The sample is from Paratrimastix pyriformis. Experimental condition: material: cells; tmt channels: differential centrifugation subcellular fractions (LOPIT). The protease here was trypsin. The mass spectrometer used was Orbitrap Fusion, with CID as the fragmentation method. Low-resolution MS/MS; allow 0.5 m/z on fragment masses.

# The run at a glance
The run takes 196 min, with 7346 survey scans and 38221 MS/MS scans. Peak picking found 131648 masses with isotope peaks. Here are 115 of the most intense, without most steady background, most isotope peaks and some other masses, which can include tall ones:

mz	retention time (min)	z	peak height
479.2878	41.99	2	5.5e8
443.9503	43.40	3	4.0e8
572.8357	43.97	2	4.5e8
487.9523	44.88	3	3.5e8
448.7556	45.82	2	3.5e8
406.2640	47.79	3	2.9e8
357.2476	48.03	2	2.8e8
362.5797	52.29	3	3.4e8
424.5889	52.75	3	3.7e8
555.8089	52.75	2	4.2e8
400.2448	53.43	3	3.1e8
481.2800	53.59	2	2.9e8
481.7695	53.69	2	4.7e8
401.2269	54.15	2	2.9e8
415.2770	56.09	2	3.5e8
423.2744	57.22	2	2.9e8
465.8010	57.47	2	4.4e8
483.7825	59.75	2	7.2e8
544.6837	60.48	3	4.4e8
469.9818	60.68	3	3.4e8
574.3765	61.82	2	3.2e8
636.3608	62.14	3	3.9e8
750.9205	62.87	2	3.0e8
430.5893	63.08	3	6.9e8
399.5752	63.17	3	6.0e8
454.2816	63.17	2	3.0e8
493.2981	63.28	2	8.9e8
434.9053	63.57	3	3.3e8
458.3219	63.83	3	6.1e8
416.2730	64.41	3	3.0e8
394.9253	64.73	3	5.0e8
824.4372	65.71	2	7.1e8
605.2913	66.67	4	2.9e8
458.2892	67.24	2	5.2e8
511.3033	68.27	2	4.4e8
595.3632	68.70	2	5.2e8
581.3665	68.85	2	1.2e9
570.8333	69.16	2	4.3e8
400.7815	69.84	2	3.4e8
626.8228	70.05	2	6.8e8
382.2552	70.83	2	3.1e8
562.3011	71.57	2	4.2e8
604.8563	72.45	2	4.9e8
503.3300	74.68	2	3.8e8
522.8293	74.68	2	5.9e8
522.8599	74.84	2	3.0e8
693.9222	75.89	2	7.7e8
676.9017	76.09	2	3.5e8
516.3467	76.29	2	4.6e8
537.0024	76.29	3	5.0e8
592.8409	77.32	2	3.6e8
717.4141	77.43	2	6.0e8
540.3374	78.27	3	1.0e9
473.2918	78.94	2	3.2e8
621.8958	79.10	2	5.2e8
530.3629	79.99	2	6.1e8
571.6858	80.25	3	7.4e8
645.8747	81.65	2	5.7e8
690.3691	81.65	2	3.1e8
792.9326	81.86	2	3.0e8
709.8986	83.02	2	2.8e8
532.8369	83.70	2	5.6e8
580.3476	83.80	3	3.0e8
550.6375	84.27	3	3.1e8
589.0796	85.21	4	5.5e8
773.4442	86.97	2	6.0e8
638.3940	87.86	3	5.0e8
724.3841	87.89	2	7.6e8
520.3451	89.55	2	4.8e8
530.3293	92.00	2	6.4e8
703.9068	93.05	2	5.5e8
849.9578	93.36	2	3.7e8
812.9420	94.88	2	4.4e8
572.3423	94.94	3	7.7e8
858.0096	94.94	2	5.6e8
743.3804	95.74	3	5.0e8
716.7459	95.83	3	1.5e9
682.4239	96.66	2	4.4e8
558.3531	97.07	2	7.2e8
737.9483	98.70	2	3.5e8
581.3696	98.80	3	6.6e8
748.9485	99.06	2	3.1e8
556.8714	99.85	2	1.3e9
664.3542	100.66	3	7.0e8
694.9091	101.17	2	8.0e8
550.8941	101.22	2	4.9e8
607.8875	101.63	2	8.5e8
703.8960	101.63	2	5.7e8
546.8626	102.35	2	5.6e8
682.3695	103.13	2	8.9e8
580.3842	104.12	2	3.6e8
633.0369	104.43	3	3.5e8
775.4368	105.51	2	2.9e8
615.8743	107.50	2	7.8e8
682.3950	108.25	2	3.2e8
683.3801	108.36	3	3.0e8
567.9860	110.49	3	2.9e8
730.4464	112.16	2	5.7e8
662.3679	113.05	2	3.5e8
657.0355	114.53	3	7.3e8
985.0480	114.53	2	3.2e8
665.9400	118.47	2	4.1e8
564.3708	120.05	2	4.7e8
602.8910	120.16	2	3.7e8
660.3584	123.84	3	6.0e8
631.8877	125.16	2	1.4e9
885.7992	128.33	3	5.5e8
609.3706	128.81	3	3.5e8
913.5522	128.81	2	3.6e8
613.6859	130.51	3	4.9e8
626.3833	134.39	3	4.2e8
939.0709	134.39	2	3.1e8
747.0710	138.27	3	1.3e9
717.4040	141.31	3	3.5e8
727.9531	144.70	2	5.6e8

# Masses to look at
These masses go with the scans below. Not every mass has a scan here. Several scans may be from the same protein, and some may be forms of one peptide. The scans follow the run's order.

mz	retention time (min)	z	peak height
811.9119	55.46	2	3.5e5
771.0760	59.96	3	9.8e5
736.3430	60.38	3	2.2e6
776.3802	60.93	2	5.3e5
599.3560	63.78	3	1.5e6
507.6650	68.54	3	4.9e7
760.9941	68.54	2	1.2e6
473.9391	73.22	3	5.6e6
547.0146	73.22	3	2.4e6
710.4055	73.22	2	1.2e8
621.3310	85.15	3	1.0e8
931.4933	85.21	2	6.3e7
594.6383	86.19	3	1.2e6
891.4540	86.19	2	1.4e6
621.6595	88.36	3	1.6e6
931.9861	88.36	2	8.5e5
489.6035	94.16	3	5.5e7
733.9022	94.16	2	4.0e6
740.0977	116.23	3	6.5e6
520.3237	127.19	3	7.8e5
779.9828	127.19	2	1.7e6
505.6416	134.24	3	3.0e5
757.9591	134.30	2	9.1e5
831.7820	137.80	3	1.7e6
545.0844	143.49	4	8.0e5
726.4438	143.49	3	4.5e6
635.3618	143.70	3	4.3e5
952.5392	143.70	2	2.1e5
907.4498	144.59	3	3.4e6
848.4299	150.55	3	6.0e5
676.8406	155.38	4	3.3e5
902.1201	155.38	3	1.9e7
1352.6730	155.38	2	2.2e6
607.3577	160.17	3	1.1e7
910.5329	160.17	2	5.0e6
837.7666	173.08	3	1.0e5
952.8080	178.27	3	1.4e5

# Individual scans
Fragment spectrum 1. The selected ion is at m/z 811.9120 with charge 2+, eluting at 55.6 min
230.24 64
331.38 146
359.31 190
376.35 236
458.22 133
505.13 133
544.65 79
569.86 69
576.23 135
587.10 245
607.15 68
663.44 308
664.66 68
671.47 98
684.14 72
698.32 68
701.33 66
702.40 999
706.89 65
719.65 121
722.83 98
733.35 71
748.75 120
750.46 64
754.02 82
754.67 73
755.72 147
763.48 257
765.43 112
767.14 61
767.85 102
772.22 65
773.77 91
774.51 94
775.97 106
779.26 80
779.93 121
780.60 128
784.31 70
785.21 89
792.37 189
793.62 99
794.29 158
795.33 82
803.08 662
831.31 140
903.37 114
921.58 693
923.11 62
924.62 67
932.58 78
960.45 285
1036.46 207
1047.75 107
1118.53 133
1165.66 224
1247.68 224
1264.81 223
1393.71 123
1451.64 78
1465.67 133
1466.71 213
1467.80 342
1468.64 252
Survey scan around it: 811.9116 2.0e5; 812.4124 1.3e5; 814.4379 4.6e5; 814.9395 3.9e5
Putative peptide: [TMT6plex]-EVEDEESAEK[TMT6plex] (very high)
Protein: Heat shock cognate protein 80 (PAPYR_10230, A0ABQ8UAM0)
Explained peaks: {"y1": 376.35, "y2": 505.13, "y3": 576.23, "y4": 663.44, "y5": 792.37, "y6": 921.58, "y7": 1036.46, "y8": 1165.66, "y9": 1264.81, "b1": 359.31, "b2": 458.22, "b4": 702.40, "b5": 831.31, "b6": 960.45, "b7": 1047.75, "b8": 1118.53, "b9": 1247.68, "y5-H2O": 774.51, "a1": 331.38, "a6": 932.58, "prec-H2O(2+)": 803.08}

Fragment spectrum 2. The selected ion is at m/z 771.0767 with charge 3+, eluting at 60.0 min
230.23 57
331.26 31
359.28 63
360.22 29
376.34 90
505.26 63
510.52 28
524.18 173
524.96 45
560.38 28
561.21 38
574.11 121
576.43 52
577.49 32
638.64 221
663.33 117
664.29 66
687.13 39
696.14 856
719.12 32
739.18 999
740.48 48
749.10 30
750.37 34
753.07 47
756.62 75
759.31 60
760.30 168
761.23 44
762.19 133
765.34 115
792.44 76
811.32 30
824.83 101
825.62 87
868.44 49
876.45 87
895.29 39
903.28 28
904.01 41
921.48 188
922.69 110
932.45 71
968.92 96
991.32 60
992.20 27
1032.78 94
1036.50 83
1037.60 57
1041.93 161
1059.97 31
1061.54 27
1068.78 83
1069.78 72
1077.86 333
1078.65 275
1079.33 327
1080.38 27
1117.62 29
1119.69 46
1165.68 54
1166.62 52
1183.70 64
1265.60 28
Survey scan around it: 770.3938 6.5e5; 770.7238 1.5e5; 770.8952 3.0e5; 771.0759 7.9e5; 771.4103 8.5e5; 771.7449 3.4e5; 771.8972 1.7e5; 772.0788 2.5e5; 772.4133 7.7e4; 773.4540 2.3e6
Relative to scan 1, this peptide measures about 688.40 Da heavier. The peaks in common include scan 1's y1, y2, y3, y4, y5, y6, y7 and y8.
Putative peptide: [TMT6plex]-TTEK[TMT6plex]EVEDEESAEK[TMT6plex] (very high)
Protein: Heat shock cognate protein 80 (PAPYR_10230, A0ABQ8UAM0)
Explained peaks: {"y1": 376.34, "y2": 505.26, "y3": 576.43, "y4": 663.33, "y5": 792.44, "y6": 921.48, "y7": 1036.50, "y8": 1165.68, "y11(2+)": 876.45, "b1": 331.26, "b3": 561.21, "b5(2+)": 524.18, "b6(2+)": 574.11, "b7(2+)": 638.64, "b8(2+)": 696.14, "b9(2+)": 760.30, "b10(2+)": 824.83, "b11(2+)": 868.44, "b12(2+)": 904.01, "b13(2+)": 968.92, "y1-NH3": 359.28, "prec-H2O(3+)": 765.34, "y4 13C": 664.29, "y7 13C": 1037.60}

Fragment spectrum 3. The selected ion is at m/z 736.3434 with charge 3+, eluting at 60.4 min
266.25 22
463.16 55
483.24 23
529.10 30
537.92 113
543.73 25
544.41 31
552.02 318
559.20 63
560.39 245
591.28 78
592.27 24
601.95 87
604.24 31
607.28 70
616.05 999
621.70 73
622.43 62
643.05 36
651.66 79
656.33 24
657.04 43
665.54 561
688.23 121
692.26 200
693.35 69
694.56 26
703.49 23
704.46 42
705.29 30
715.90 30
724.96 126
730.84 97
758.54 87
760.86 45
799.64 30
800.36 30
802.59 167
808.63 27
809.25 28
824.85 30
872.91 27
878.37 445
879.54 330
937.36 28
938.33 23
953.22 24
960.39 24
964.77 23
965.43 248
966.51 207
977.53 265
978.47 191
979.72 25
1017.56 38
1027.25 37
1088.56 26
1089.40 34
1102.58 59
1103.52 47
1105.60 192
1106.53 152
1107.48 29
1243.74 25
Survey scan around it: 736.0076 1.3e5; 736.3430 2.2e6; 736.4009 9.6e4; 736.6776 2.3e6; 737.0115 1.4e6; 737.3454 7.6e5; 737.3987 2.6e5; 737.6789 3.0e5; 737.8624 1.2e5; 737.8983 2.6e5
Putative peptide: [TMT6plex]-EAEENYHQVWTQC[Carbamidomethyl]QR (very high)
Protein: DNA polymerase (PAPYR_2300, A0ABQ8UT51)
Explained peaks: {"y3": 463.16, "y4": 591.28, "y5": 692.26, "y6": 878.37, "y7": 977.53, "y8": 1105.60, "y9(2+)": 621.70, "y10(2+)": 703.49, "y12(2+)": 824.85, "b3": 559.20, "b4": 688.23, "b5": 802.59, "b6": 965.43, "b7": 1102.58, "b7(2+)": 552.02, "b8(2+)": 616.05, "b9(2+)": 665.54, "b10(2+)": 758.54, "b12(2+)": 872.91, "y4 13C": 592.27, "y5 13C": 693.35, "y7 13C": 978.47, "b7 13C": 1103.52, "y8 13C": 1106.53}

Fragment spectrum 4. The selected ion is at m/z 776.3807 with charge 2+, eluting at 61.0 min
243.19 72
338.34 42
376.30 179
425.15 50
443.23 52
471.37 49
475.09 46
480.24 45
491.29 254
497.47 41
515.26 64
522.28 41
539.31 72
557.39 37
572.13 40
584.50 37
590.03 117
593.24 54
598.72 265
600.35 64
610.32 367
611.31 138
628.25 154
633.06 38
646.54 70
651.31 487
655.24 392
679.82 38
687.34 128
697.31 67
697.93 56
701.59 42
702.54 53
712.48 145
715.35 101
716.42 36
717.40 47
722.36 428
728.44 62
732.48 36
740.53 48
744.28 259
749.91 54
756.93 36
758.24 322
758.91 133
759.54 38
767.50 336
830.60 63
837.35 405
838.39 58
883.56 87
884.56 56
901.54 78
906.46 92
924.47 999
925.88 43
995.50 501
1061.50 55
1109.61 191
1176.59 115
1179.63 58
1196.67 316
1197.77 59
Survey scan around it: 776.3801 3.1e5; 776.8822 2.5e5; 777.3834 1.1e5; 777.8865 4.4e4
Putative peptide: ELISNASDAC[Carbamidomethyl]DK[TMT6plex] (very high)
Protein: Heat shock cognate protein 80 (PAPYR_10230, A0ABQ8UAM0)
Explained peaks: {"y1": 376.30, "y2": 491.29, "y3": 651.31, "y4": 722.36, "y5": 837.35, "y6": 924.47, "y7": 995.50, "y8": 1109.61, "y9": 1196.67, "y9(2+)": 598.72, "y10(2+)": 655.24, "b2": 243.19, "b4": 443.23, "b5": 557.39, "b6": 628.25, "b7": 715.35, "b9": 901.54, "b10": 1061.50, "b11": 1176.59, "y6-H2O": 906.46, "y9-H2O(2+)": 590.03, "b3-H2O": 338.34, "b5-H2O": 539.31, "b6-H2O": 610.32, "b7-H2O": 697.31, "b9-H2O": 883.56, "a6": 600.35, "a7": 687.34, "prec-H2O(2+)": 767.50, "b7 13C": 716.42, "y5 13C": 838.39, "b9-H2O 13C": 884.56, "y9 13C": 1197.77}

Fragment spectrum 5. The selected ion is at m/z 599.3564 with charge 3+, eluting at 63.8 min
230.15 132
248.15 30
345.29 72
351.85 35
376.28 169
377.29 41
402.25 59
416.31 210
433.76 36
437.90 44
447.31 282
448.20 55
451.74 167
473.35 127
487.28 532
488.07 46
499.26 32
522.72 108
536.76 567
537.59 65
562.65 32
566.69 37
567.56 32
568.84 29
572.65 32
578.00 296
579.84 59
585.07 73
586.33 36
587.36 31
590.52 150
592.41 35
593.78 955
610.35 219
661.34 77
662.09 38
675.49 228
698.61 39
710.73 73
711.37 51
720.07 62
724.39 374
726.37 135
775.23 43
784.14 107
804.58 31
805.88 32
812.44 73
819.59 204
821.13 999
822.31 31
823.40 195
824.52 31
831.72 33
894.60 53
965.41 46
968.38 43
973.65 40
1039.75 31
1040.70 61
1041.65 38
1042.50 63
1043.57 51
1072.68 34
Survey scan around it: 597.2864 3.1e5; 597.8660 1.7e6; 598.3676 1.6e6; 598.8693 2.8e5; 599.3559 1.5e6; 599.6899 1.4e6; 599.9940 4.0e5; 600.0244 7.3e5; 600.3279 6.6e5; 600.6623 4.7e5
Putative peptide: [TMT6plex]-DK[TMT6plex]EAAVNYAK[TMT6plex] (very high)
Protein: DNA polymerase (PAPYR_2300, A0ABQ8UT51)
Explained peaks: {"y1": 376.28, "y2": 447.31, "y3": 610.35, "y4": 724.39, "y5": 823.40, "y6": 894.60, "y9(2+)": 726.37, "b1": 345.29, "b3(2+)": 416.31, "b4(2+)": 451.74, "b5": 973.65, "b5(2+)": 487.28, "b6": 1072.68, "b6(2+)": 536.76, "b8(2+)": 675.49, "y1 13C": 377.29, "y2 13C": 448.20, "y5 13C": 824.52}

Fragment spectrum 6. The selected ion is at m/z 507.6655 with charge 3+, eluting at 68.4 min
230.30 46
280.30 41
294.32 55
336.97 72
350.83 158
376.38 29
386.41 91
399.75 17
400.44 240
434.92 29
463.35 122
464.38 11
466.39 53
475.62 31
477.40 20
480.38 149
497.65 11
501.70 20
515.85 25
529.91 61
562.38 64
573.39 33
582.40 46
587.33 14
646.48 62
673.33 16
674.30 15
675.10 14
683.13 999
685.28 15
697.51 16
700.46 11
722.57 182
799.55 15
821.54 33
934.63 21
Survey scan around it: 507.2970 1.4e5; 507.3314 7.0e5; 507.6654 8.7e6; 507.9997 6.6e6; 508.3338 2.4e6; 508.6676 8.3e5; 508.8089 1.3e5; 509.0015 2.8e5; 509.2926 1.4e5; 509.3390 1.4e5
Putative peptide: [TMT6plex]-K[TMT6plex]LVC[Carbamidomethyl]VSK[TMT6plex] (very high)
Protein: Heat shock cognate protein 80 (PAPYR_10230, A0ABQ8UAM0)
Explained peaks: {"y1": 376.38, "y2": 463.35, "y3": 562.38, "y4": 722.57, "y5": 821.54, "y6": 934.63, "b1(2+)": 294.32, "b2(2+)": 350.83, "b3(2+)": 400.44, "b4(2+)": 480.38, "b5(2+)": 529.91, "b6(2+)": 573.39, "y2 13C": 464.38}

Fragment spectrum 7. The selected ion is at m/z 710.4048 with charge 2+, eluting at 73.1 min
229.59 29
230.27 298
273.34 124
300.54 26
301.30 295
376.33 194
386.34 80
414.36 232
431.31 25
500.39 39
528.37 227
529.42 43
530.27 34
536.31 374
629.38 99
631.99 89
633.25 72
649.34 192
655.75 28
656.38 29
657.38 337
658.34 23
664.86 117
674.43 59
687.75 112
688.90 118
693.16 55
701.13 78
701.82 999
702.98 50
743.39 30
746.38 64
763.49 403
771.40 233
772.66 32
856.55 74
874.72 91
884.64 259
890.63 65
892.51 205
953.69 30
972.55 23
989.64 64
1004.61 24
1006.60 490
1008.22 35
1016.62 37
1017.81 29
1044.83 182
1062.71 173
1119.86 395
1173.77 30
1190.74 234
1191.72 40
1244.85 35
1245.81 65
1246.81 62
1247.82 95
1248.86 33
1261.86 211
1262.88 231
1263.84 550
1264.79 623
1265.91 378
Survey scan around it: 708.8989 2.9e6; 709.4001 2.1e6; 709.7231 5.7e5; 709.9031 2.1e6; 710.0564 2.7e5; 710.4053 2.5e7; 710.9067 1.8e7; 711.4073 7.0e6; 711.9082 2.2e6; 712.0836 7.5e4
Putative peptide: [TMT6plex]-ALNENLC[Carbamidomethyl]K[TMT6plex] (very high)
Protein: Heat shock cognate protein 80 (PAPYR_10230, A0ABQ8UAM0)
Explained peaks: {"y1": 376.33, "y2": 536.31, "y3": 649.34, "y4": 763.49, "y5": 892.51, "y6": 1006.60, "y7": 1119.86, "b1": 301.30, "b2": 414.36, "b3": 528.37, "b4": 657.38, "b5": 771.40, "b6": 884.64, "y4-NH3": 746.38, "y6-NH3": 989.64, "a1": 273.34, "a2": 386.34, "a3": 500.39, "a5": 743.39, "a6": 856.55, "a7": 1016.62, "prec-H2O(2+)": 701.82, "b3 13C": 529.42, "b4 13C": 658.34}

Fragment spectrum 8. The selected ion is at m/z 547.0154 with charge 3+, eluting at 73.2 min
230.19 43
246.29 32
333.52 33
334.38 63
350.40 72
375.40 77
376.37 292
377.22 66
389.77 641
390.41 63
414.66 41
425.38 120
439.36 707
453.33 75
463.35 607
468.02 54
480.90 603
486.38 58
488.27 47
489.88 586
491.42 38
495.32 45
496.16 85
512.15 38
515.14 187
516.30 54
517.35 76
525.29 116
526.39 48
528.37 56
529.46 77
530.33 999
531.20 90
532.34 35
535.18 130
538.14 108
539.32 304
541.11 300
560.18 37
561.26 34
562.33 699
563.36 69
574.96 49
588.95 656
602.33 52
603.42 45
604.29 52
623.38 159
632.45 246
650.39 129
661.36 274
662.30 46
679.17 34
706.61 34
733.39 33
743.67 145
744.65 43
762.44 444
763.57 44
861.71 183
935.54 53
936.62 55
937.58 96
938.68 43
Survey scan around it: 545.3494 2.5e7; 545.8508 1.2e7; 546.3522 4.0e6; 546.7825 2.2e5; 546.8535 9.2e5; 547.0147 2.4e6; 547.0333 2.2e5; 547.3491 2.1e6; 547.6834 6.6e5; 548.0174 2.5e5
Putative peptide: [TMT6plex]-LVAHQVTVVSK[TMT6plex] (very high)
Protein: Heat shock cognate protein 80 (PAPYR_10230, A0ABQ8UAM0)
Explained peaks: {"y2": 463.35, "y3": 562.33, "y4": 661.36, "y5": 762.44, "y6": 861.71, "b4": 650.39, "b5(2+)": 389.77, "b6(2+)": 439.36, "b7(2+)": 489.88, "b8(2+)": 539.32, "b9(2+)": 588.95, "b7-H2O(2+)": 480.90, "b8-H2O(2+)": 530.33, "b10-H2O(2+)": 623.38, "y1 or y8(3+)": 376.37, "b10(2+) or b4-H2O": 632.45, "prec-H2O(3+)": 541.11, "y3 13C": 563.36, "y4 13C": 662.30, "y5 13C": 763.57}

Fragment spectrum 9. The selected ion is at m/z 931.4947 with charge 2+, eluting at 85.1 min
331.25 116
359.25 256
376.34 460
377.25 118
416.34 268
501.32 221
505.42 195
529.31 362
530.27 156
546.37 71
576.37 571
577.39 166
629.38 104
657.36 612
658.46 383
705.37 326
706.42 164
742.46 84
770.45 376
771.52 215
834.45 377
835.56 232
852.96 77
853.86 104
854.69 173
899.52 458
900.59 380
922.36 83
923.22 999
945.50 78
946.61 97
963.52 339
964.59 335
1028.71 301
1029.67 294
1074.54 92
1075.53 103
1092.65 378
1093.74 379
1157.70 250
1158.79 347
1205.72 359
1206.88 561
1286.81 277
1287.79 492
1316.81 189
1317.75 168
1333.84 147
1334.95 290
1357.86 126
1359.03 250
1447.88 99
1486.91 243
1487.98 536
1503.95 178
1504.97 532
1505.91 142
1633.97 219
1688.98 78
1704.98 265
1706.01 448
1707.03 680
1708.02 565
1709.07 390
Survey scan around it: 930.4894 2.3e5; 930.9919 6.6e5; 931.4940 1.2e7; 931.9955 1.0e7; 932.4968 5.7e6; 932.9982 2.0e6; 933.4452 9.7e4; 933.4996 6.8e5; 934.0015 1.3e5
Putative peptide: [TMT6plex]-EGLQLEEEEAEK[TMT6plex] (very high)
Protein: Heat shock cognate protein 80 (PAPYR_10230, A0ABQ8UAM0)
Explained peaks: {"y1": 376.34, "y2": 505.42, "y3": 576.37, "y4": 705.37, "y5": 834.45, "y6": 963.52, "y7": 1092.65, "y8": 1205.72, "y9": 1333.84, "y11": 1503.95, "b1": 359.25, "b2": 416.34, "b3": 529.31, "b4": 657.36, "b5": 770.45, "b6": 899.52, "b8": 1157.70, "y6-H2O": 945.50, "y7-H2O": 1074.54, "y7-NH3": 1075.53, "a1": 331.25, "a3": 501.32, "a4": 629.38, "a5": 742.46, "prec-H2O(2+)": 922.36, "y1 13C": 377.25, "b3 13C": 530.27, "y3 13C": 577.39, "y4 13C": 706.42, "b5 13C": 771.52, "y5 13C": 835.56}

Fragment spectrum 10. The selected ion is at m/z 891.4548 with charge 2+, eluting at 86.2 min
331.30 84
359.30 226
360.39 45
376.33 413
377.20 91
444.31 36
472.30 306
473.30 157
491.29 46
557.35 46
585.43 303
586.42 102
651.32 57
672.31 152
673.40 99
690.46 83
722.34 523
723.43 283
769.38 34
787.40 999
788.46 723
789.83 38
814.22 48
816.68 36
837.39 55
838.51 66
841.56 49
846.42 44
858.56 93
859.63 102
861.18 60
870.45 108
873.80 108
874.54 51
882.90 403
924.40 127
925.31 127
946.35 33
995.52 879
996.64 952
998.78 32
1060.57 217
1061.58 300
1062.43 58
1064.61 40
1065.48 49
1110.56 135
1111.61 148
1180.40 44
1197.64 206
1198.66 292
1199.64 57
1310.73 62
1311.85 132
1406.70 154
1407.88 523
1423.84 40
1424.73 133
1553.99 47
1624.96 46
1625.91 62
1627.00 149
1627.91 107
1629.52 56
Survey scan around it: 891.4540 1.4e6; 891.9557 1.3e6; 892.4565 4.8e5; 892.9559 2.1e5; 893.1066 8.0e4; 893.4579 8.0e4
Relative to scan 4, the neutral mass is about 230.15 Da heavier. The peaks in common include that scan's y1, y2, y3, y4, y5, y6 and y7. Moved by the same mass: that scan's b5 to 787.40, b6 to 858.56, b11 to 1406.70.
Putative peptide: [TMT6plex]-ELISN[Deamidated]ASDAC[Carbamidomethyl]DK[TMT6plex] (very high)
Protein: Heat shock cognate protein 80 (PAPYR_10230, A0ABQ8UAM0)
Explained peaks: {"y1": 376.33, "y2": 491.29, "y3": 651.32, "y4": 722.34, "y5": 837.39, "y6": 924.40, "y7": 995.52, "y8": 1110.56, "y9": 1197.64, "y10": 1310.73, "y11": 1423.84, "b1": 359.30, "b2": 472.30, "b3": 585.43, "b4": 672.31, "b5": 787.40, "b6": 858.56, "b8": 1060.57, "b11": 1406.70, "b5-H2O": 769.38, "b6-NH3": 841.56, "a1": 331.30, "a2": 444.31, "a3": 557.35, "prec-H2O(2+)": 882.90, "b1 13C": 360.39, "y1 13C": 377.20, "b3 13C": 586.42, "y4 13C": 723.43}

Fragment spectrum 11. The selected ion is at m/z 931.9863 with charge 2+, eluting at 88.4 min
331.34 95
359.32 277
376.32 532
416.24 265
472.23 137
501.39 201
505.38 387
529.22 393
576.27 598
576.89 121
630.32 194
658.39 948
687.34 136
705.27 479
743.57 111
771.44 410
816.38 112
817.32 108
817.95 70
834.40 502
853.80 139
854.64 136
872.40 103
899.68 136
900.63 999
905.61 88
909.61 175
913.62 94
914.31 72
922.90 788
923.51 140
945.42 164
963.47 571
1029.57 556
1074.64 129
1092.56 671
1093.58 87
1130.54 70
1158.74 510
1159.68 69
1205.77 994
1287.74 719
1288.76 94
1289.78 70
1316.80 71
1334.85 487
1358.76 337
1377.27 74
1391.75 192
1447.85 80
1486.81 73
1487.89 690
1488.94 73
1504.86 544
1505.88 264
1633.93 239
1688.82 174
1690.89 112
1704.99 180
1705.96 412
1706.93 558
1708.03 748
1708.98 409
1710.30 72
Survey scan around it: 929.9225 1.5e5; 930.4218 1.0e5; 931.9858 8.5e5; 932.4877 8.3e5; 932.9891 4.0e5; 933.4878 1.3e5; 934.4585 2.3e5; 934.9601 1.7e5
Compared with scan 9, this peptide measures about 0.98 Da heavier. The peaks in common include scan 9's y1, y2, y3, y4, y5, y6, y7 and y8.
Putative peptide: [TMT6plex]-EGLQ[Deamidated]LEEEEAEK[TMT6plex] (very high)
Protein: Heat shock cognate protein 80 (PAPYR_10230, A0ABQ8UAM0)
Explained peaks: {"y1": 376.32, "y2": 505.38, "y3": 576.27, "y4": 705.27, "y5": 834.40, "y6": 963.47, "y7": 1092.56, "y8": 1205.77, "y9": 1334.85, "y10": 1447.85, "y11": 1504.86, "b1": 359.32, "b2": 416.24, "b3": 529.22, "b4": 658.39, "b5": 771.44, "b6": 900.63, "b7": 1029.57, "b8": 1158.74, "b9": 1287.74, "b10": 1358.76, "b11": 1487.89, "y4-H2O": 687.34, "y5-H2O": 816.38, "y6-H2O": 945.42, "y7-H2O": 1074.64, "y9-H2O": 1316.80, "y11-H2O": 1486.81, "a1": 331.34, "a3": 501.39, "a4": 630.32, "a5": 743.57, "a8": 1130.54, "prec-H2O(2+)": 922.90, "y7 13C": 1093.58, "b8 13C": 1159.68, "b9 13C": 1288.76, "b11 13C": 1488.94, "y11 13C": 1505.88}

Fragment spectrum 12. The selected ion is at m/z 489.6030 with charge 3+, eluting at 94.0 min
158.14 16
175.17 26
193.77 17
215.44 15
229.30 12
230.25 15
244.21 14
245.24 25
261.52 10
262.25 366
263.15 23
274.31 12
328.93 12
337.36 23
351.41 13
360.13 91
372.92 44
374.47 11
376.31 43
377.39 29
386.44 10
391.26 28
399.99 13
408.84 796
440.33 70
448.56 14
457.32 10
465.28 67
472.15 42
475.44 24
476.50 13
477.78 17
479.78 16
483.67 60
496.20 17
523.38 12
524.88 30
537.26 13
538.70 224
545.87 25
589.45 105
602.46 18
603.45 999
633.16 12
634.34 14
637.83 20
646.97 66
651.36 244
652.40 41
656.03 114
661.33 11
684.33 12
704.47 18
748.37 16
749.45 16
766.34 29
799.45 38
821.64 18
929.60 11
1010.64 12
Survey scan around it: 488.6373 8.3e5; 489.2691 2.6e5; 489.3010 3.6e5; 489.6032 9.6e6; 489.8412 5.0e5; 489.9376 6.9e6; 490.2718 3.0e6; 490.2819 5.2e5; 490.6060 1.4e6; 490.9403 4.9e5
Putative peptide: [TMT6plex]-RAPFDLFESR (very high)
Protein: Heat shock cognate protein 80 (PAPYR_10230, A0ABQ8UAM0)
Explained peaks: {"y1": 175.17, "y2": 262.25, "y3": 391.26, "y5": 651.36, "y6": 766.34, "b5(2+)": 408.84, "b6": 929.60, "b6(2+)": 465.28, "b7(2+)": 538.70, "b8(2+)": 603.45, "b9(2+)": 646.97, "y2-NH3": 245.24, "b2-NH3": 440.33, "b5-NH3": 799.45, "prec-H2O(3+)": 483.67, "y5 13C": 652.40}

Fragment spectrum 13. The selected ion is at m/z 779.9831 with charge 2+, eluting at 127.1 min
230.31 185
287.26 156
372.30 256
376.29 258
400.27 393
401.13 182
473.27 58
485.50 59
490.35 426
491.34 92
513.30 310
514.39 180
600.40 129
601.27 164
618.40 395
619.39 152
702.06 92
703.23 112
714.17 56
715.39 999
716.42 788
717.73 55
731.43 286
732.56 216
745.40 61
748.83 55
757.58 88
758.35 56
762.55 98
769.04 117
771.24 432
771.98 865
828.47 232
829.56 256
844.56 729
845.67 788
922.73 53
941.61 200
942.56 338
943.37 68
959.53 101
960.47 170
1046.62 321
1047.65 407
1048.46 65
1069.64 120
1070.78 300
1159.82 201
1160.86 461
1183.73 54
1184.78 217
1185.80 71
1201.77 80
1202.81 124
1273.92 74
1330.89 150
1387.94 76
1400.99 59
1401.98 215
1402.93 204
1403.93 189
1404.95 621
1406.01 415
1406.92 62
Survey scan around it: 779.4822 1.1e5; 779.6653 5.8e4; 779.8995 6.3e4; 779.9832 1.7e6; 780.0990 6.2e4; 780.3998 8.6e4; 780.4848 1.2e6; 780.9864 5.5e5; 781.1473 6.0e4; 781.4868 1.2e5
Putative peptide: [TMT6plex]-GIISDLLQNK[TMT6plex] (very high)
Protein: DNA polymerase (PAPYR_2300, A0ABQ8UT51)
Explained peaks: {"y1": 376.29, "y2": 490.35, "y3": 618.40, "y4": 731.43, "y5": 844.56, "y6": 959.53, "y7": 1046.62, "y8": 1159.82, "b1": 287.26, "b2": 400.27, "b3": 513.30, "b4": 600.40, "b5": 715.39, "b6": 828.47, "b7": 941.61, "b8": 1069.64, "b9": 1183.73, "y2-NH3": 473.27, "y3-NH3": 601.27, "y6-NH3": 942.56, "a2": 372.30, "a3": 485.50, "prec-H2O(2+)": 771.24, "y2 13C": 491.34, "y3 13C": 619.39, "y6-NH3 13C": 943.37}

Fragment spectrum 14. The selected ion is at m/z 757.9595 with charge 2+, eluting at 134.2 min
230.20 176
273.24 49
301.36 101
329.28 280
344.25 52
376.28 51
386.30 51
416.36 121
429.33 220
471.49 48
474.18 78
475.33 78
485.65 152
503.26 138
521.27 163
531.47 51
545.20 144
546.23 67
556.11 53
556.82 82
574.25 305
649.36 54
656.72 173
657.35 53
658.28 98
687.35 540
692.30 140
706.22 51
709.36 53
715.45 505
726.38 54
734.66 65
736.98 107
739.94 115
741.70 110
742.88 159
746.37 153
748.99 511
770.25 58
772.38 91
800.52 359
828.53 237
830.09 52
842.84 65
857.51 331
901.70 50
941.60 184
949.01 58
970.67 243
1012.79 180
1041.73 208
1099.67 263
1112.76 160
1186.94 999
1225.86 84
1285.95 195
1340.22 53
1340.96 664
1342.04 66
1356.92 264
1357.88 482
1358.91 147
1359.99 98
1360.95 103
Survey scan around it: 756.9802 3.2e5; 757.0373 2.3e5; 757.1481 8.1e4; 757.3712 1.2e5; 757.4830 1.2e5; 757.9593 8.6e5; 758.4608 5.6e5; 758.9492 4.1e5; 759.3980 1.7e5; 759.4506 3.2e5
Putative peptide: [TMT6plex]-VSSALLGLAALDR (very high)
Protein: RING-type domain-containing protein (PAPYR_3842, A0ABQ8UQ10)
Explained peaks: {"y4": 474.18, "y5": 545.20, "y6": 658.28, "y7": 715.45, "y8": 828.53, "y9": 941.60, "y9(2+)": 471.49, "y10": 1012.79, "y11": 1099.67, "y12": 1186.94, "b1": 329.28, "b2": 416.36, "b3": 503.26, "b4": 574.25, "b5": 687.35, "b6": 800.52, "b7": 857.51, "b8": 970.67, "b9": 1041.73, "b10": 1112.76, "b11": 1225.86, "b12": 1340.96, "y2-NH3": 273.24, "y3-NH3": 386.30, "a1": 301.36, "prec-H2O(2+)": 748.99, "y5 13C": 546.23, "b12 13C": 1342.04}

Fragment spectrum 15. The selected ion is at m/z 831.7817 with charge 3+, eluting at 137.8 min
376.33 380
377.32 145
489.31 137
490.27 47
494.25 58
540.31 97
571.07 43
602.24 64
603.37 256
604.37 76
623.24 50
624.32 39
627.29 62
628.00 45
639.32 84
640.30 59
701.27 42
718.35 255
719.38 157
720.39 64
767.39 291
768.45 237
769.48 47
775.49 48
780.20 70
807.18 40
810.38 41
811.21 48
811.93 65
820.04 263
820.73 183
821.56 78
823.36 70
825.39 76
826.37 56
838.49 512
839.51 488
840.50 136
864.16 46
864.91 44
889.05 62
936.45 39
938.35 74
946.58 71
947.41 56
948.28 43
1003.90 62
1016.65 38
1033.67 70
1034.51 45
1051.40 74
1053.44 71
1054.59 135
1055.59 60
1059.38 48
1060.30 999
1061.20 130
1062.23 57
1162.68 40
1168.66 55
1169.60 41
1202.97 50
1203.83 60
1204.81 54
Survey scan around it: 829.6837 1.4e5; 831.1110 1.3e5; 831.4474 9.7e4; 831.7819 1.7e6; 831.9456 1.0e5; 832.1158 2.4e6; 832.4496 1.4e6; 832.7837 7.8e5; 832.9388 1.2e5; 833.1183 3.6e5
Putative peptide: [TMT6plex]-FYVQAPPGLEESDLDNLK[TMT6plex] (very high)
Protein: DNA polymerase (PAPYR_2300, A0ABQ8UT51)
Explained peaks: {"y1": 376.33, "y2": 489.31, "y3": 603.37, "y4": 718.35, "y6": 946.58, "y7": 1033.67, "y8": 1162.68, "b2": 540.31, "b3": 639.32, "b4": 767.39, "b5": 838.49, "y2 13C": 490.27, "y3 13C": 604.37, "y7 13C": 1034.51}

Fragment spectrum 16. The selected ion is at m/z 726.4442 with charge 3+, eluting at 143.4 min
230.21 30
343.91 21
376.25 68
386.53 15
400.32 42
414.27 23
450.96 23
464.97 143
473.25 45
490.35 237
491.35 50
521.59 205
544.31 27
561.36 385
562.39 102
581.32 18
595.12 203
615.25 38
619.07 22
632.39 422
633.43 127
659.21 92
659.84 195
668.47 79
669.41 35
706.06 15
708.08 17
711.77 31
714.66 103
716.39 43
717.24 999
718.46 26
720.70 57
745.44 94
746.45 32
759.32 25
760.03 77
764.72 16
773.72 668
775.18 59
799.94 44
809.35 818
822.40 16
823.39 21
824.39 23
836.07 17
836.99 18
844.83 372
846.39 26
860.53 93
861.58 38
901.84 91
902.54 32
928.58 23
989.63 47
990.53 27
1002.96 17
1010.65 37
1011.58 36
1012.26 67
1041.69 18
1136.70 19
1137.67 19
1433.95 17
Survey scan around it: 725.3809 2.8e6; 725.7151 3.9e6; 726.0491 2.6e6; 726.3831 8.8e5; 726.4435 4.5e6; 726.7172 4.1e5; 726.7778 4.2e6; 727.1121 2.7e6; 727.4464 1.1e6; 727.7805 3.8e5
Putative peptide: [TMT6plex]-K[TMT6plex]VIELFEDIAANK[TMT6plex] (very high)
Protein: Heat shock cognate protein 80 (PAPYR_10230, A0ABQ8UAM0)
Explained peaks: {"y1": 376.25, "y2": 490.35, "y3": 561.36, "y4": 632.39, "y5": 745.44, "y6": 860.53, "y7": 989.63, "y8": 1136.70, "b2(2+)": 343.91, "b3(2+)": 400.32, "b4": 928.58, "b4(2+)": 464.97, "b5": 1041.69, "b5(2+)": 521.59, "b6(2+)": 595.12, "b7(2+)": 659.84, "b8(2+)": 717.24, "b9(2+)": 773.72, "b10(2+)": 809.35, "b11(2+)": 844.83, "b12(2+)": 901.84, "y2-NH3": 473.25, "y3-NH3": 544.31, "b2-H2O": 668.47, "b10-H2O(2+)": 799.94, "y2 13C": 491.35, "y3 13C": 562.39, "y4 13C": 633.43, "y6 13C": 861.58, "y7 13C": 990.53}

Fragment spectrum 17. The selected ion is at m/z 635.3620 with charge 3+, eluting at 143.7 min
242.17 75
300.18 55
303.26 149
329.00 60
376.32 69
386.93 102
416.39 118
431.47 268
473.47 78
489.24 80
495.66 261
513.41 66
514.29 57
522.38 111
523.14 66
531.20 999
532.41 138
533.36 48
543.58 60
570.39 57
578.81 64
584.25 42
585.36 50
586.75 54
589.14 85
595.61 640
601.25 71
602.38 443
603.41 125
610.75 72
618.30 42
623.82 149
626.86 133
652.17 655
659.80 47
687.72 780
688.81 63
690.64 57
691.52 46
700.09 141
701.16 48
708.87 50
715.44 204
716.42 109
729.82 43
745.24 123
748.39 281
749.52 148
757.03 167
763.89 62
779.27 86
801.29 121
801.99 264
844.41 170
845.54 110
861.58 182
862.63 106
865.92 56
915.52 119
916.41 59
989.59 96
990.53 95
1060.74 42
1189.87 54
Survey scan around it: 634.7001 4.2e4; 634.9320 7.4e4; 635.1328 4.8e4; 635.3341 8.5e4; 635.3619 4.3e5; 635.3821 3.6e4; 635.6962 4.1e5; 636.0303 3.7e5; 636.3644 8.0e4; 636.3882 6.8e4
Putative peptide: [TMT6plex]-EYLLLQAELADLQR (very high)
Protein: RING-type domain-containing protein (PAPYR_3842, A0ABQ8UQ10)
Explained peaks: {"y2": 303.26, "y3": 416.39, "y4": 531.20, "y5": 602.38, "y6": 715.44, "y7": 844.41, "y8": 915.52, "y10(2+)": 578.81, "b4": 748.39, "b5": 861.58, "b5(2+)": 431.47, "b6": 989.59, "b7": 1060.74, "b8": 1189.87, "b8(2+)": 595.61, "b9(2+)": 652.17, "b10(2+)": 687.72, "b11(2+)": 745.24, "y5-H2O": 584.25, "y5-NH3": 585.36, "b2 or y9(2+)": 522.38, "y5 13C": 603.41, "y6 13C": 716.42, "b4 13C": 749.52, "y7 13C": 845.54, "b5 13C": 862.63, "y8 13C": 916.41}

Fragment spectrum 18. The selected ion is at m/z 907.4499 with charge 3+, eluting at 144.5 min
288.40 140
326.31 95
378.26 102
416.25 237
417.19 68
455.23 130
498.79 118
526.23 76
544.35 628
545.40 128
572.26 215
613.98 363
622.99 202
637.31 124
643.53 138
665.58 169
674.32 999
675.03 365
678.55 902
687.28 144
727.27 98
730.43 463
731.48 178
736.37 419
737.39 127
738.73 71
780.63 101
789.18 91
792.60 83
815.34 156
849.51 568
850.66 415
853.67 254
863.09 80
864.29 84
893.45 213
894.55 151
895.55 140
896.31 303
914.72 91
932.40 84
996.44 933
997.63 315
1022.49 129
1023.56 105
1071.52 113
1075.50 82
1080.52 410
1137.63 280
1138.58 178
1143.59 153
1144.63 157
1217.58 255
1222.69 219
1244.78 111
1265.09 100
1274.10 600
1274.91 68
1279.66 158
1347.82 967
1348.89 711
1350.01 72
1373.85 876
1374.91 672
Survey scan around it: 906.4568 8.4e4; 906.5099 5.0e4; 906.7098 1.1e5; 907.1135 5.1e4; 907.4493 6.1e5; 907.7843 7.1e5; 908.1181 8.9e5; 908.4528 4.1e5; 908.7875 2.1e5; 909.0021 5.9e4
Putative peptide: [TMT6plex]-DYEVLFM[Oxidation]TEPIDEYSVQQLR (very high)
Protein: Heat shock cognate protein 80 (PAPYR_10230, A0ABQ8UAM0)
Explained peaks: {"y3": 416.25, "y4": 544.35, "y5": 643.53, "y6": 730.43, "y7": 893.45, "y8": 1022.49, "y9": 1137.63, "y11": 1347.82, "y11(2+)": 674.32, "y12(2+)": 738.73, "y14(2+)": 863.09, "b3": 637.31, "b4": 736.37, "b5": 849.51, "b6(2+)": 498.79, "b7": 1143.59, "b8(2+)": 622.99, "b11(2+)": 792.60, "b13(2+)": 914.72, "b19(2+)": 1274.10, "y4-H2O": 526.23, "y11-H2O(2+)": 665.58, "y13-H2O(2+)": 780.63, "b14(2+) or b6": 996.44, "y3 13C": 417.19, "y4 13C": 545.40, "y6 13C": 731.48, "b4 13C": 737.39, "y7 13C": 894.55, "y8 13C": 1023.56, "y9 13C": 1138.58, "y11 13C": 1348.89}

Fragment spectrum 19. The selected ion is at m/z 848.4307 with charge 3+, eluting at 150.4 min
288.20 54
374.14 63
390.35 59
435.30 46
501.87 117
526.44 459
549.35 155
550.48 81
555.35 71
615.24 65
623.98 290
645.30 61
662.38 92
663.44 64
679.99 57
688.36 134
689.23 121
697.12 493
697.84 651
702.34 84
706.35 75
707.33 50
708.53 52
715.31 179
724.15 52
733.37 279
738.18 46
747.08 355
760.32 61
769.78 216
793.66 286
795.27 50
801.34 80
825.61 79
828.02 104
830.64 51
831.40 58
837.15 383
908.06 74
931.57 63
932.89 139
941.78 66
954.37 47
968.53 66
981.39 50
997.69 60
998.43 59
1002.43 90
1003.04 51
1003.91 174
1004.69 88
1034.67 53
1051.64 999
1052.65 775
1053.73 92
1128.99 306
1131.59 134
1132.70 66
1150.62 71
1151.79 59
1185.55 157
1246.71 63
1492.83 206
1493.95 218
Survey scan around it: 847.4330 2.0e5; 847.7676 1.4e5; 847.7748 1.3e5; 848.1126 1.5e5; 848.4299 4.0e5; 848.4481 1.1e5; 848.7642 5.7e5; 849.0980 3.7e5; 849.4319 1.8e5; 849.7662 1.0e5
Putative peptide: [TMT6plex]-VLIM[Oxidation]DNAEDM[Oxidation]VPEYLNFIR (very high)
Protein: Heat shock cognate protein 80 (PAPYR_10230, A0ABQ8UAM0)
Explained peaks: {"y2": 288.20, "y3": 435.30, "y4": 549.35, "y5": 662.38, "y6": 825.61, "y7": 954.37, "y8": 1051.64, "y8(2+)": 526.44, "y9": 1150.62, "b3": 555.35, "b4": 702.34, "b6": 931.57, "b7": 1002.43, "b7(2+)": 501.87, "b8": 1131.59, "b9": 1246.71, "b9(2+)": 623.98, "b10(2+)": 697.12, "b11": 1492.83, "b11(2+)": 747.08, "b14(2+)": 941.78, "b17(2+)": 1128.99, "b18(2+)": 1185.55, "y8-NH3": 1034.67, "b10-H2O(2+)": 688.36, "b14-H2O(2+) or b14-NH3(2+)": 932.89, "y8 13C": 1052.65, "y9 13C": 1151.79, "b11 13C": 1493.95}

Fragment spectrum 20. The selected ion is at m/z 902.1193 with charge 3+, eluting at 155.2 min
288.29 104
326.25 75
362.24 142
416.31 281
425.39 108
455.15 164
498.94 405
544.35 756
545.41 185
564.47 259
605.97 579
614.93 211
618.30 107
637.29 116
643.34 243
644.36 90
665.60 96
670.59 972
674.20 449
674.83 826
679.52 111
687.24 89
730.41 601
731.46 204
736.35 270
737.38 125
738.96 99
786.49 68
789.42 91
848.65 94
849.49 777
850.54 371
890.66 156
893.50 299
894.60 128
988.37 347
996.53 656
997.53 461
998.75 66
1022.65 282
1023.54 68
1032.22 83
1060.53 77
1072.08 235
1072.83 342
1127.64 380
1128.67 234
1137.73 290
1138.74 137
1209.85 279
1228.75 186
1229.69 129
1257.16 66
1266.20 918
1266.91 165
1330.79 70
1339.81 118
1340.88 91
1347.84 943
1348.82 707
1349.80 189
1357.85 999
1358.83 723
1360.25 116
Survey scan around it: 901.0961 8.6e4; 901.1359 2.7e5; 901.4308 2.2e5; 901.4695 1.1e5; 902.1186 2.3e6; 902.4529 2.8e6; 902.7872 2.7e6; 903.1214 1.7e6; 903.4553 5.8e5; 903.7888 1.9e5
Against scan 18, the neutral mass is about 15.99 Da lighter. The peaks in common include scan 18's y4, y5, y6, y7, y8, y9, y11 and y12(2+). Shifted by that mass: scan 18's b7 to 1127.64.
Putative peptide: [TMT6plex]-DYEVLFMTEPIDEYSVQQLR (very high)
Protein: Heat shock cognate protein 80 (PAPYR_10230, A0ABQ8UAM0)
Explained peaks: {"y2": 288.29, "y3": 416.31, "y4": 544.35, "y5": 643.34, "y6": 730.41, "y7": 893.50, "y8": 1022.65, "y9": 1137.73, "y11": 1347.84, "y11(2+)": 674.83, "y12(2+)": 738.96, "y13(2+)": 789.42, "b3": 637.29, "b4": 736.35, "b5": 849.49, "b5(2+)": 425.39, "b6": 996.53, "b6(2+)": 498.94, "b7": 1127.64, "b7(2+)": 564.47, "b8": 1228.75, "b9(2+)": 679.52, "b14(2+)": 988.37, "y11-NH3": 1330.79, "y11-H2O(2+)": 665.60, "b16-H2O(2+)": 1072.08, "y4 13C": 545.41, "y5 13C": 644.36, "y6 13C": 731.46, "b4 13C": 737.38, "b5 13C": 850.54, "y7 13C": 894.60, "b6 13C": 997.53, "y8 13C": 1023.54, "b7 13C": 1128.67, "y9 13C": 1138.74, "b8 13C": 1229.69, "y11 13C": 1348.82}

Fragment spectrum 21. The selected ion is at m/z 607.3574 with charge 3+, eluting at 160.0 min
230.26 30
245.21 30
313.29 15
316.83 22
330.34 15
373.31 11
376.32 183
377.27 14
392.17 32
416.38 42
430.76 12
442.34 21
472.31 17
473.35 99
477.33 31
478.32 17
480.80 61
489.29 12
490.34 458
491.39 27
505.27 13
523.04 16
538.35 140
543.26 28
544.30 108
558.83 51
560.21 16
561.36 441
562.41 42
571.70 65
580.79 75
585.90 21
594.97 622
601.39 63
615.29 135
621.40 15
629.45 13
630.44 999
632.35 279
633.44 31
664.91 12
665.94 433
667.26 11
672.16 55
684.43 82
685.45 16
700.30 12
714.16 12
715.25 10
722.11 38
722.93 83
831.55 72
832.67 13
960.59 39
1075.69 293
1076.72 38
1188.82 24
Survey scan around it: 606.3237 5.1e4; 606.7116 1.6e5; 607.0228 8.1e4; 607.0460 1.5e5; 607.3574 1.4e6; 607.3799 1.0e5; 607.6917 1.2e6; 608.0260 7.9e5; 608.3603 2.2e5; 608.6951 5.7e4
Relative to scan 16, the neutral mass is about 357.26 Da lighter. Recurring here: that scan's y1, y2, y3 and y4. Shifted by that mass, divided by the ion's charge: scan 16's b5 to 684.43 (b4 here), b7(2+) to 480.80 (b6(2+) here), b8(2+) to 538.35 (b7(2+) here), b9(2+) to 594.97 (b8(2+) here), b10(2+) to 630.44 (b9(2+) here).
Putative peptide: [TMT6plex]-VIELFEDIAANK[TMT6plex] (very high)
Protein: Heat shock cognate protein 80 (PAPYR_10230, A0ABQ8UAM0)
Explained peaks: {"y1": 376.32, "y2": 490.34, "y3": 561.36, "y4": 632.35, "y4(2+)": 316.83, "b2": 442.34, "b4": 684.43, "b5": 831.55, "b6": 960.59, "b6(2+)": 480.80, "b7": 1075.69, "b7(2+)": 538.35, "b8": 1188.82, "b8(2+)": 594.97, "b9(2+)": 630.44, "b10(2+)": 665.94, "b11(2+)": 722.93, "y2-NH3": 473.35, "y3-NH3": 544.30, "y4-NH3": 615.29, "b8-H2O(2+)": 585.90, "prec-H2O(3+)": 601.39, "y1 13C": 377.27, "y2 13C": 491.39, "y3 13C": 562.41, "y4 13C": 633.44, "b4 13C": 685.45, "b5 13C": 832.67, "b7 13C": 1076.72}

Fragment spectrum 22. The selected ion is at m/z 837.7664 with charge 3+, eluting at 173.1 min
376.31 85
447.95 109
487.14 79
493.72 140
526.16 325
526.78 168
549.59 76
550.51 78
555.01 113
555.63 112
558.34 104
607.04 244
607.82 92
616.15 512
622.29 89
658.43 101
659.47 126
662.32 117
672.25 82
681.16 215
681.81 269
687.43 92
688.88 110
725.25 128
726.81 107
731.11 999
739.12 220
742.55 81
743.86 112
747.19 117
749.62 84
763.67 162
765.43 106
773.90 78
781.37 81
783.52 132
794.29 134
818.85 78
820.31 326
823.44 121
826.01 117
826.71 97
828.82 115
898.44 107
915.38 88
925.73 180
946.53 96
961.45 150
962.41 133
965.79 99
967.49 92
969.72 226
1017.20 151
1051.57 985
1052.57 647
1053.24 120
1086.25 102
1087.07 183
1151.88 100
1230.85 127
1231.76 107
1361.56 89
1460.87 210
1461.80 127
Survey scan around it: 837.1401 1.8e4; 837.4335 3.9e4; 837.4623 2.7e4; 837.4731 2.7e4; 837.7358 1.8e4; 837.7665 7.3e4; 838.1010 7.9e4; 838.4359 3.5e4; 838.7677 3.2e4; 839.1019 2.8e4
Relative to scan 19, the neutral mass is about 31.99 Da lighter. Shared peaks include that scan's b3, y4, y5 and y8. Moved by the same mass, divided by the ion's charge: scan 19's b11 to 1460.87, b11(2+) to 731.11, b14(2+) to 925.73.
Putative peptide: [TMT6plex]-VLIMDNAEDMVPEYLNFIR (high)
Protein: Heat shock cognate protein 80 (PAPYR_10230, A0ABQ8UAM0)
Explained peaks: {"y4": 549.59, "y5": 662.32, "y8": 1051.57, "y12(2+)": 763.67, "b3": 555.63, "b9": 1230.85, "b9(2+)": 616.15, "b10(2+)": 681.81, "b11": 1460.87, "b11(2+)": 731.11, "b14(2+)": 925.73, "b5-H2O": 783.52, "b7-NH3": 969.72, "b9-H2O(2+)": 607.04, "y8 13C": 1052.57, "b9 13C": 1231.76, "b11 13C": 1461.80}

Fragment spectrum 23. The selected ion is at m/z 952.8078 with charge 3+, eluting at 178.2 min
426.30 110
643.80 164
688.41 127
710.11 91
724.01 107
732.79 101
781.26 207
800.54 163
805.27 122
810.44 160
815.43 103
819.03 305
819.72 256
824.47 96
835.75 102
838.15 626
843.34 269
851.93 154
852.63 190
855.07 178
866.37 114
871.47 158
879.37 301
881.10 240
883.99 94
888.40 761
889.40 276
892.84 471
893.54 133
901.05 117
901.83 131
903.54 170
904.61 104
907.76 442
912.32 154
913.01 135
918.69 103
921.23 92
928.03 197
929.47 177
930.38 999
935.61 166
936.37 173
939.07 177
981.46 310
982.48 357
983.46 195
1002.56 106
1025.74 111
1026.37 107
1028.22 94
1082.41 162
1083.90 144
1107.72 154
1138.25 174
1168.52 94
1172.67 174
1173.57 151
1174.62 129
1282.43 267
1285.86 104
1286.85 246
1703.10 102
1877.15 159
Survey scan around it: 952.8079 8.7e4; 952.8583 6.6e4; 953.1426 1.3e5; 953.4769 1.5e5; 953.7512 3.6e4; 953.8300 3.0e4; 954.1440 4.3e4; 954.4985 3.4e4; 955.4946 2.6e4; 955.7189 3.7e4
Putative peptide: none found

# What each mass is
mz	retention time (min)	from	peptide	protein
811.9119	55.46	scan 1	[TMT6plex]-EVEDEESAEK[TMT6plex]	Heat shock cognate protein 80 (A0ABQ8UAM0)
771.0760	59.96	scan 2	[TMT6plex]-TTEK[TMT6plex]EVEDEESAEK[TMT6plex]	Heat shock cognate protein 80 (A0ABQ8UAM0)
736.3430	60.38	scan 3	[TMT6plex]-EAEENYHQVWTQC[Carbamidomethyl]QR	DNA polymerase (A0ABQ8UT51)
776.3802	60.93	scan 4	ELISNASDAC[Carbamidomethyl]DK[TMT6plex]	Heat shock cognate protein 80 (A0ABQ8UAM0)
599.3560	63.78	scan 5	[TMT6plex]-DK[TMT6plex]EAAVNYAK[TMT6plex]	DNA polymerase (A0ABQ8UT51)
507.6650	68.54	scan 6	[TMT6plex]-K[TMT6plex]LVC[Carbamidomethyl]VSK[TMT6plex]	Heat shock cognate protein 80 (A0ABQ8UAM0)
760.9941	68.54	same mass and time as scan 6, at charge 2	[TMT6plex]-K[TMT6plex]LVC[Carbamidomethyl]VSK[TMT6plex]	Heat shock cognate protein 80 (A0ABQ8UAM0)
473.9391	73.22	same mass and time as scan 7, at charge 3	[TMT6plex]-ALNENLC[Carbamidomethyl]K[TMT6plex]	Heat shock cognate protein 80 (A0ABQ8UAM0)
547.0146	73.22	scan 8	[TMT6plex]-LVAHQVTVVSK[TMT6plex]	Heat shock cognate protein 80 (A0ABQ8UAM0)
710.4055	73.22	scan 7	[TMT6plex]-ALNENLC[Carbamidomethyl]K[TMT6plex]	Heat shock cognate protein 80 (A0ABQ8UAM0)
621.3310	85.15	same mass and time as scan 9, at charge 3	[TMT6plex]-EGLQLEEEEAEK[TMT6plex]	Heat shock cognate protein 80 (A0ABQ8UAM0)
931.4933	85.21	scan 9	[TMT6plex]-EGLQLEEEEAEK[TMT6plex]	Heat shock cognate protein 80 (A0ABQ8UAM0)
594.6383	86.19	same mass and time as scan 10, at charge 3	[TMT6plex]-ELISN[Deamidated]ASDAC[Carbamidomethyl]DK[TMT6plex]	Heat shock cognate protein 80 (A0ABQ8UAM0)
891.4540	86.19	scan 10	[TMT6plex]-ELISN[Deamidated]ASDAC[Carbamidomethyl]DK[TMT6plex]	Heat shock cognate protein 80 (A0ABQ8UAM0)
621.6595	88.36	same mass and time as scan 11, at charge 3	[TMT6plex]-EGLQ[Deamidated]LEEEEAEK[TMT6plex]	Heat shock cognate protein 80 (A0ABQ8UAM0)
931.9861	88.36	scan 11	[TMT6plex]-EGLQ[Deamidated]LEEEEAEK[TMT6plex]	Heat shock cognate protein 80 (A0ABQ8UAM0)
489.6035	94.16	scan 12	[TMT6plex]-RAPFDLFESR	Heat shock cognate protein 80 (A0ABQ8UAM0)
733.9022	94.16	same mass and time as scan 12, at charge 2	[TMT6plex]-RAPFDLFESR	Heat shock cognate protein 80 (A0ABQ8UAM0)
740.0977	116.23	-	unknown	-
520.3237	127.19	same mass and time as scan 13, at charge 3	[TMT6plex]-GIISDLLQNK[TMT6plex]	DNA polymerase (A0ABQ8UT51)
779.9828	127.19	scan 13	[TMT6plex]-GIISDLLQNK[TMT6plex]	DNA polymerase (A0ABQ8UT51)
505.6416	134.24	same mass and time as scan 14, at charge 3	[TMT6plex]-VSSALLGLAALDR	RING-type domain-containing protein (A0ABQ8UQ10)
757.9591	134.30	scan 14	[TMT6plex]-VSSALLGLAALDR	RING-type domain-containing protein (A0ABQ8UQ10)
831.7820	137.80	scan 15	[TMT6plex]-FYVQAPPGLEESDLDNLK[TMT6plex]	DNA polymerase (A0ABQ8UT51)
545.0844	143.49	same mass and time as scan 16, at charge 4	[TMT6plex]-K[TMT6plex]VIELFEDIAANK[TMT6plex]	Heat shock cognate protein 80 (A0ABQ8UAM0)
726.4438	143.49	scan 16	[TMT6plex]-K[TMT6plex]VIELFEDIAANK[TMT6plex]	Heat shock cognate protein 80 (A0ABQ8UAM0)
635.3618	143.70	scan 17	[TMT6plex]-EYLLLQAELADLQR	RING-type domain-containing protein (A0ABQ8UQ10)
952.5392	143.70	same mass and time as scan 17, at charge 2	[TMT6plex]-EYLLLQAELADLQR	RING-type domain-containing protein (A0ABQ8UQ10)
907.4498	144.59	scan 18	[TMT6plex]-DYEVLFM[Oxidation]TEPIDEYSVQQLR	Heat shock cognate protein 80 (A0ABQ8UAM0)
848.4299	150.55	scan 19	[TMT6plex]-VLIM[Oxidation]DNAEDM[Oxidation]VPEYLNFIR	Heat shock cognate protein 80 (A0ABQ8UAM0)
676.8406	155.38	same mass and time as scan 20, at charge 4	[TMT6plex]-DYEVLFMTEPIDEYSVQQLR	Heat shock cognate protein 80 (A0ABQ8UAM0)
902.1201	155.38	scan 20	[TMT6plex]-DYEVLFMTEPIDEYSVQQLR	Heat shock cognate protein 80 (A0ABQ8UAM0)
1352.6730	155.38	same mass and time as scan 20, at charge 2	[TMT6plex]-DYEVLFMTEPIDEYSVQQLR	Heat shock cognate protein 80 (A0ABQ8UAM0)
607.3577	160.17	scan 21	[TMT6plex]-VIELFEDIAANK[TMT6plex]	Heat shock cognate protein 80 (A0ABQ8UAM0)
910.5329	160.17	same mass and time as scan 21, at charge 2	[TMT6plex]-VIELFEDIAANK[TMT6plex]	Heat shock cognate protein 80 (A0ABQ8UAM0)
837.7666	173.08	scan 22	[TMT6plex]-VLIMDNAEDMVPEYLNFIR	Heat shock cognate protein 80 (A0ABQ8UAM0)
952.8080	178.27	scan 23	unknown	-

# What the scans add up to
- Scans 1, 2, 4, 6, 7, 8, 9, 10, 11, 12, 16, 18, 19, 20, 21 and 22: 12 peptides of Heat shock cognate protein 80 (PAPYR_10230, A0ABQ8UAM0). These scans cover residues 37-48, 133-143, 216-229, 323-332, 345-363, 396-408, 492-511, 517-535 and 543-550 of its 721 residues.
- Scans 3, 5, 13 and 15: 4 peptides of DNA polymerase (PAPYR_2300, A0ABQ8UT51). These scans cover residues 100-117, 833-852 and 1146-1160 of its 1203 residues.
- Scans 14 and 17: 2 peptides of RING-type domain-containing protein (PAPYR_3842, A0ABQ8UQ10). These scans cover residues 242-255 and 264-276 of its 485 residues.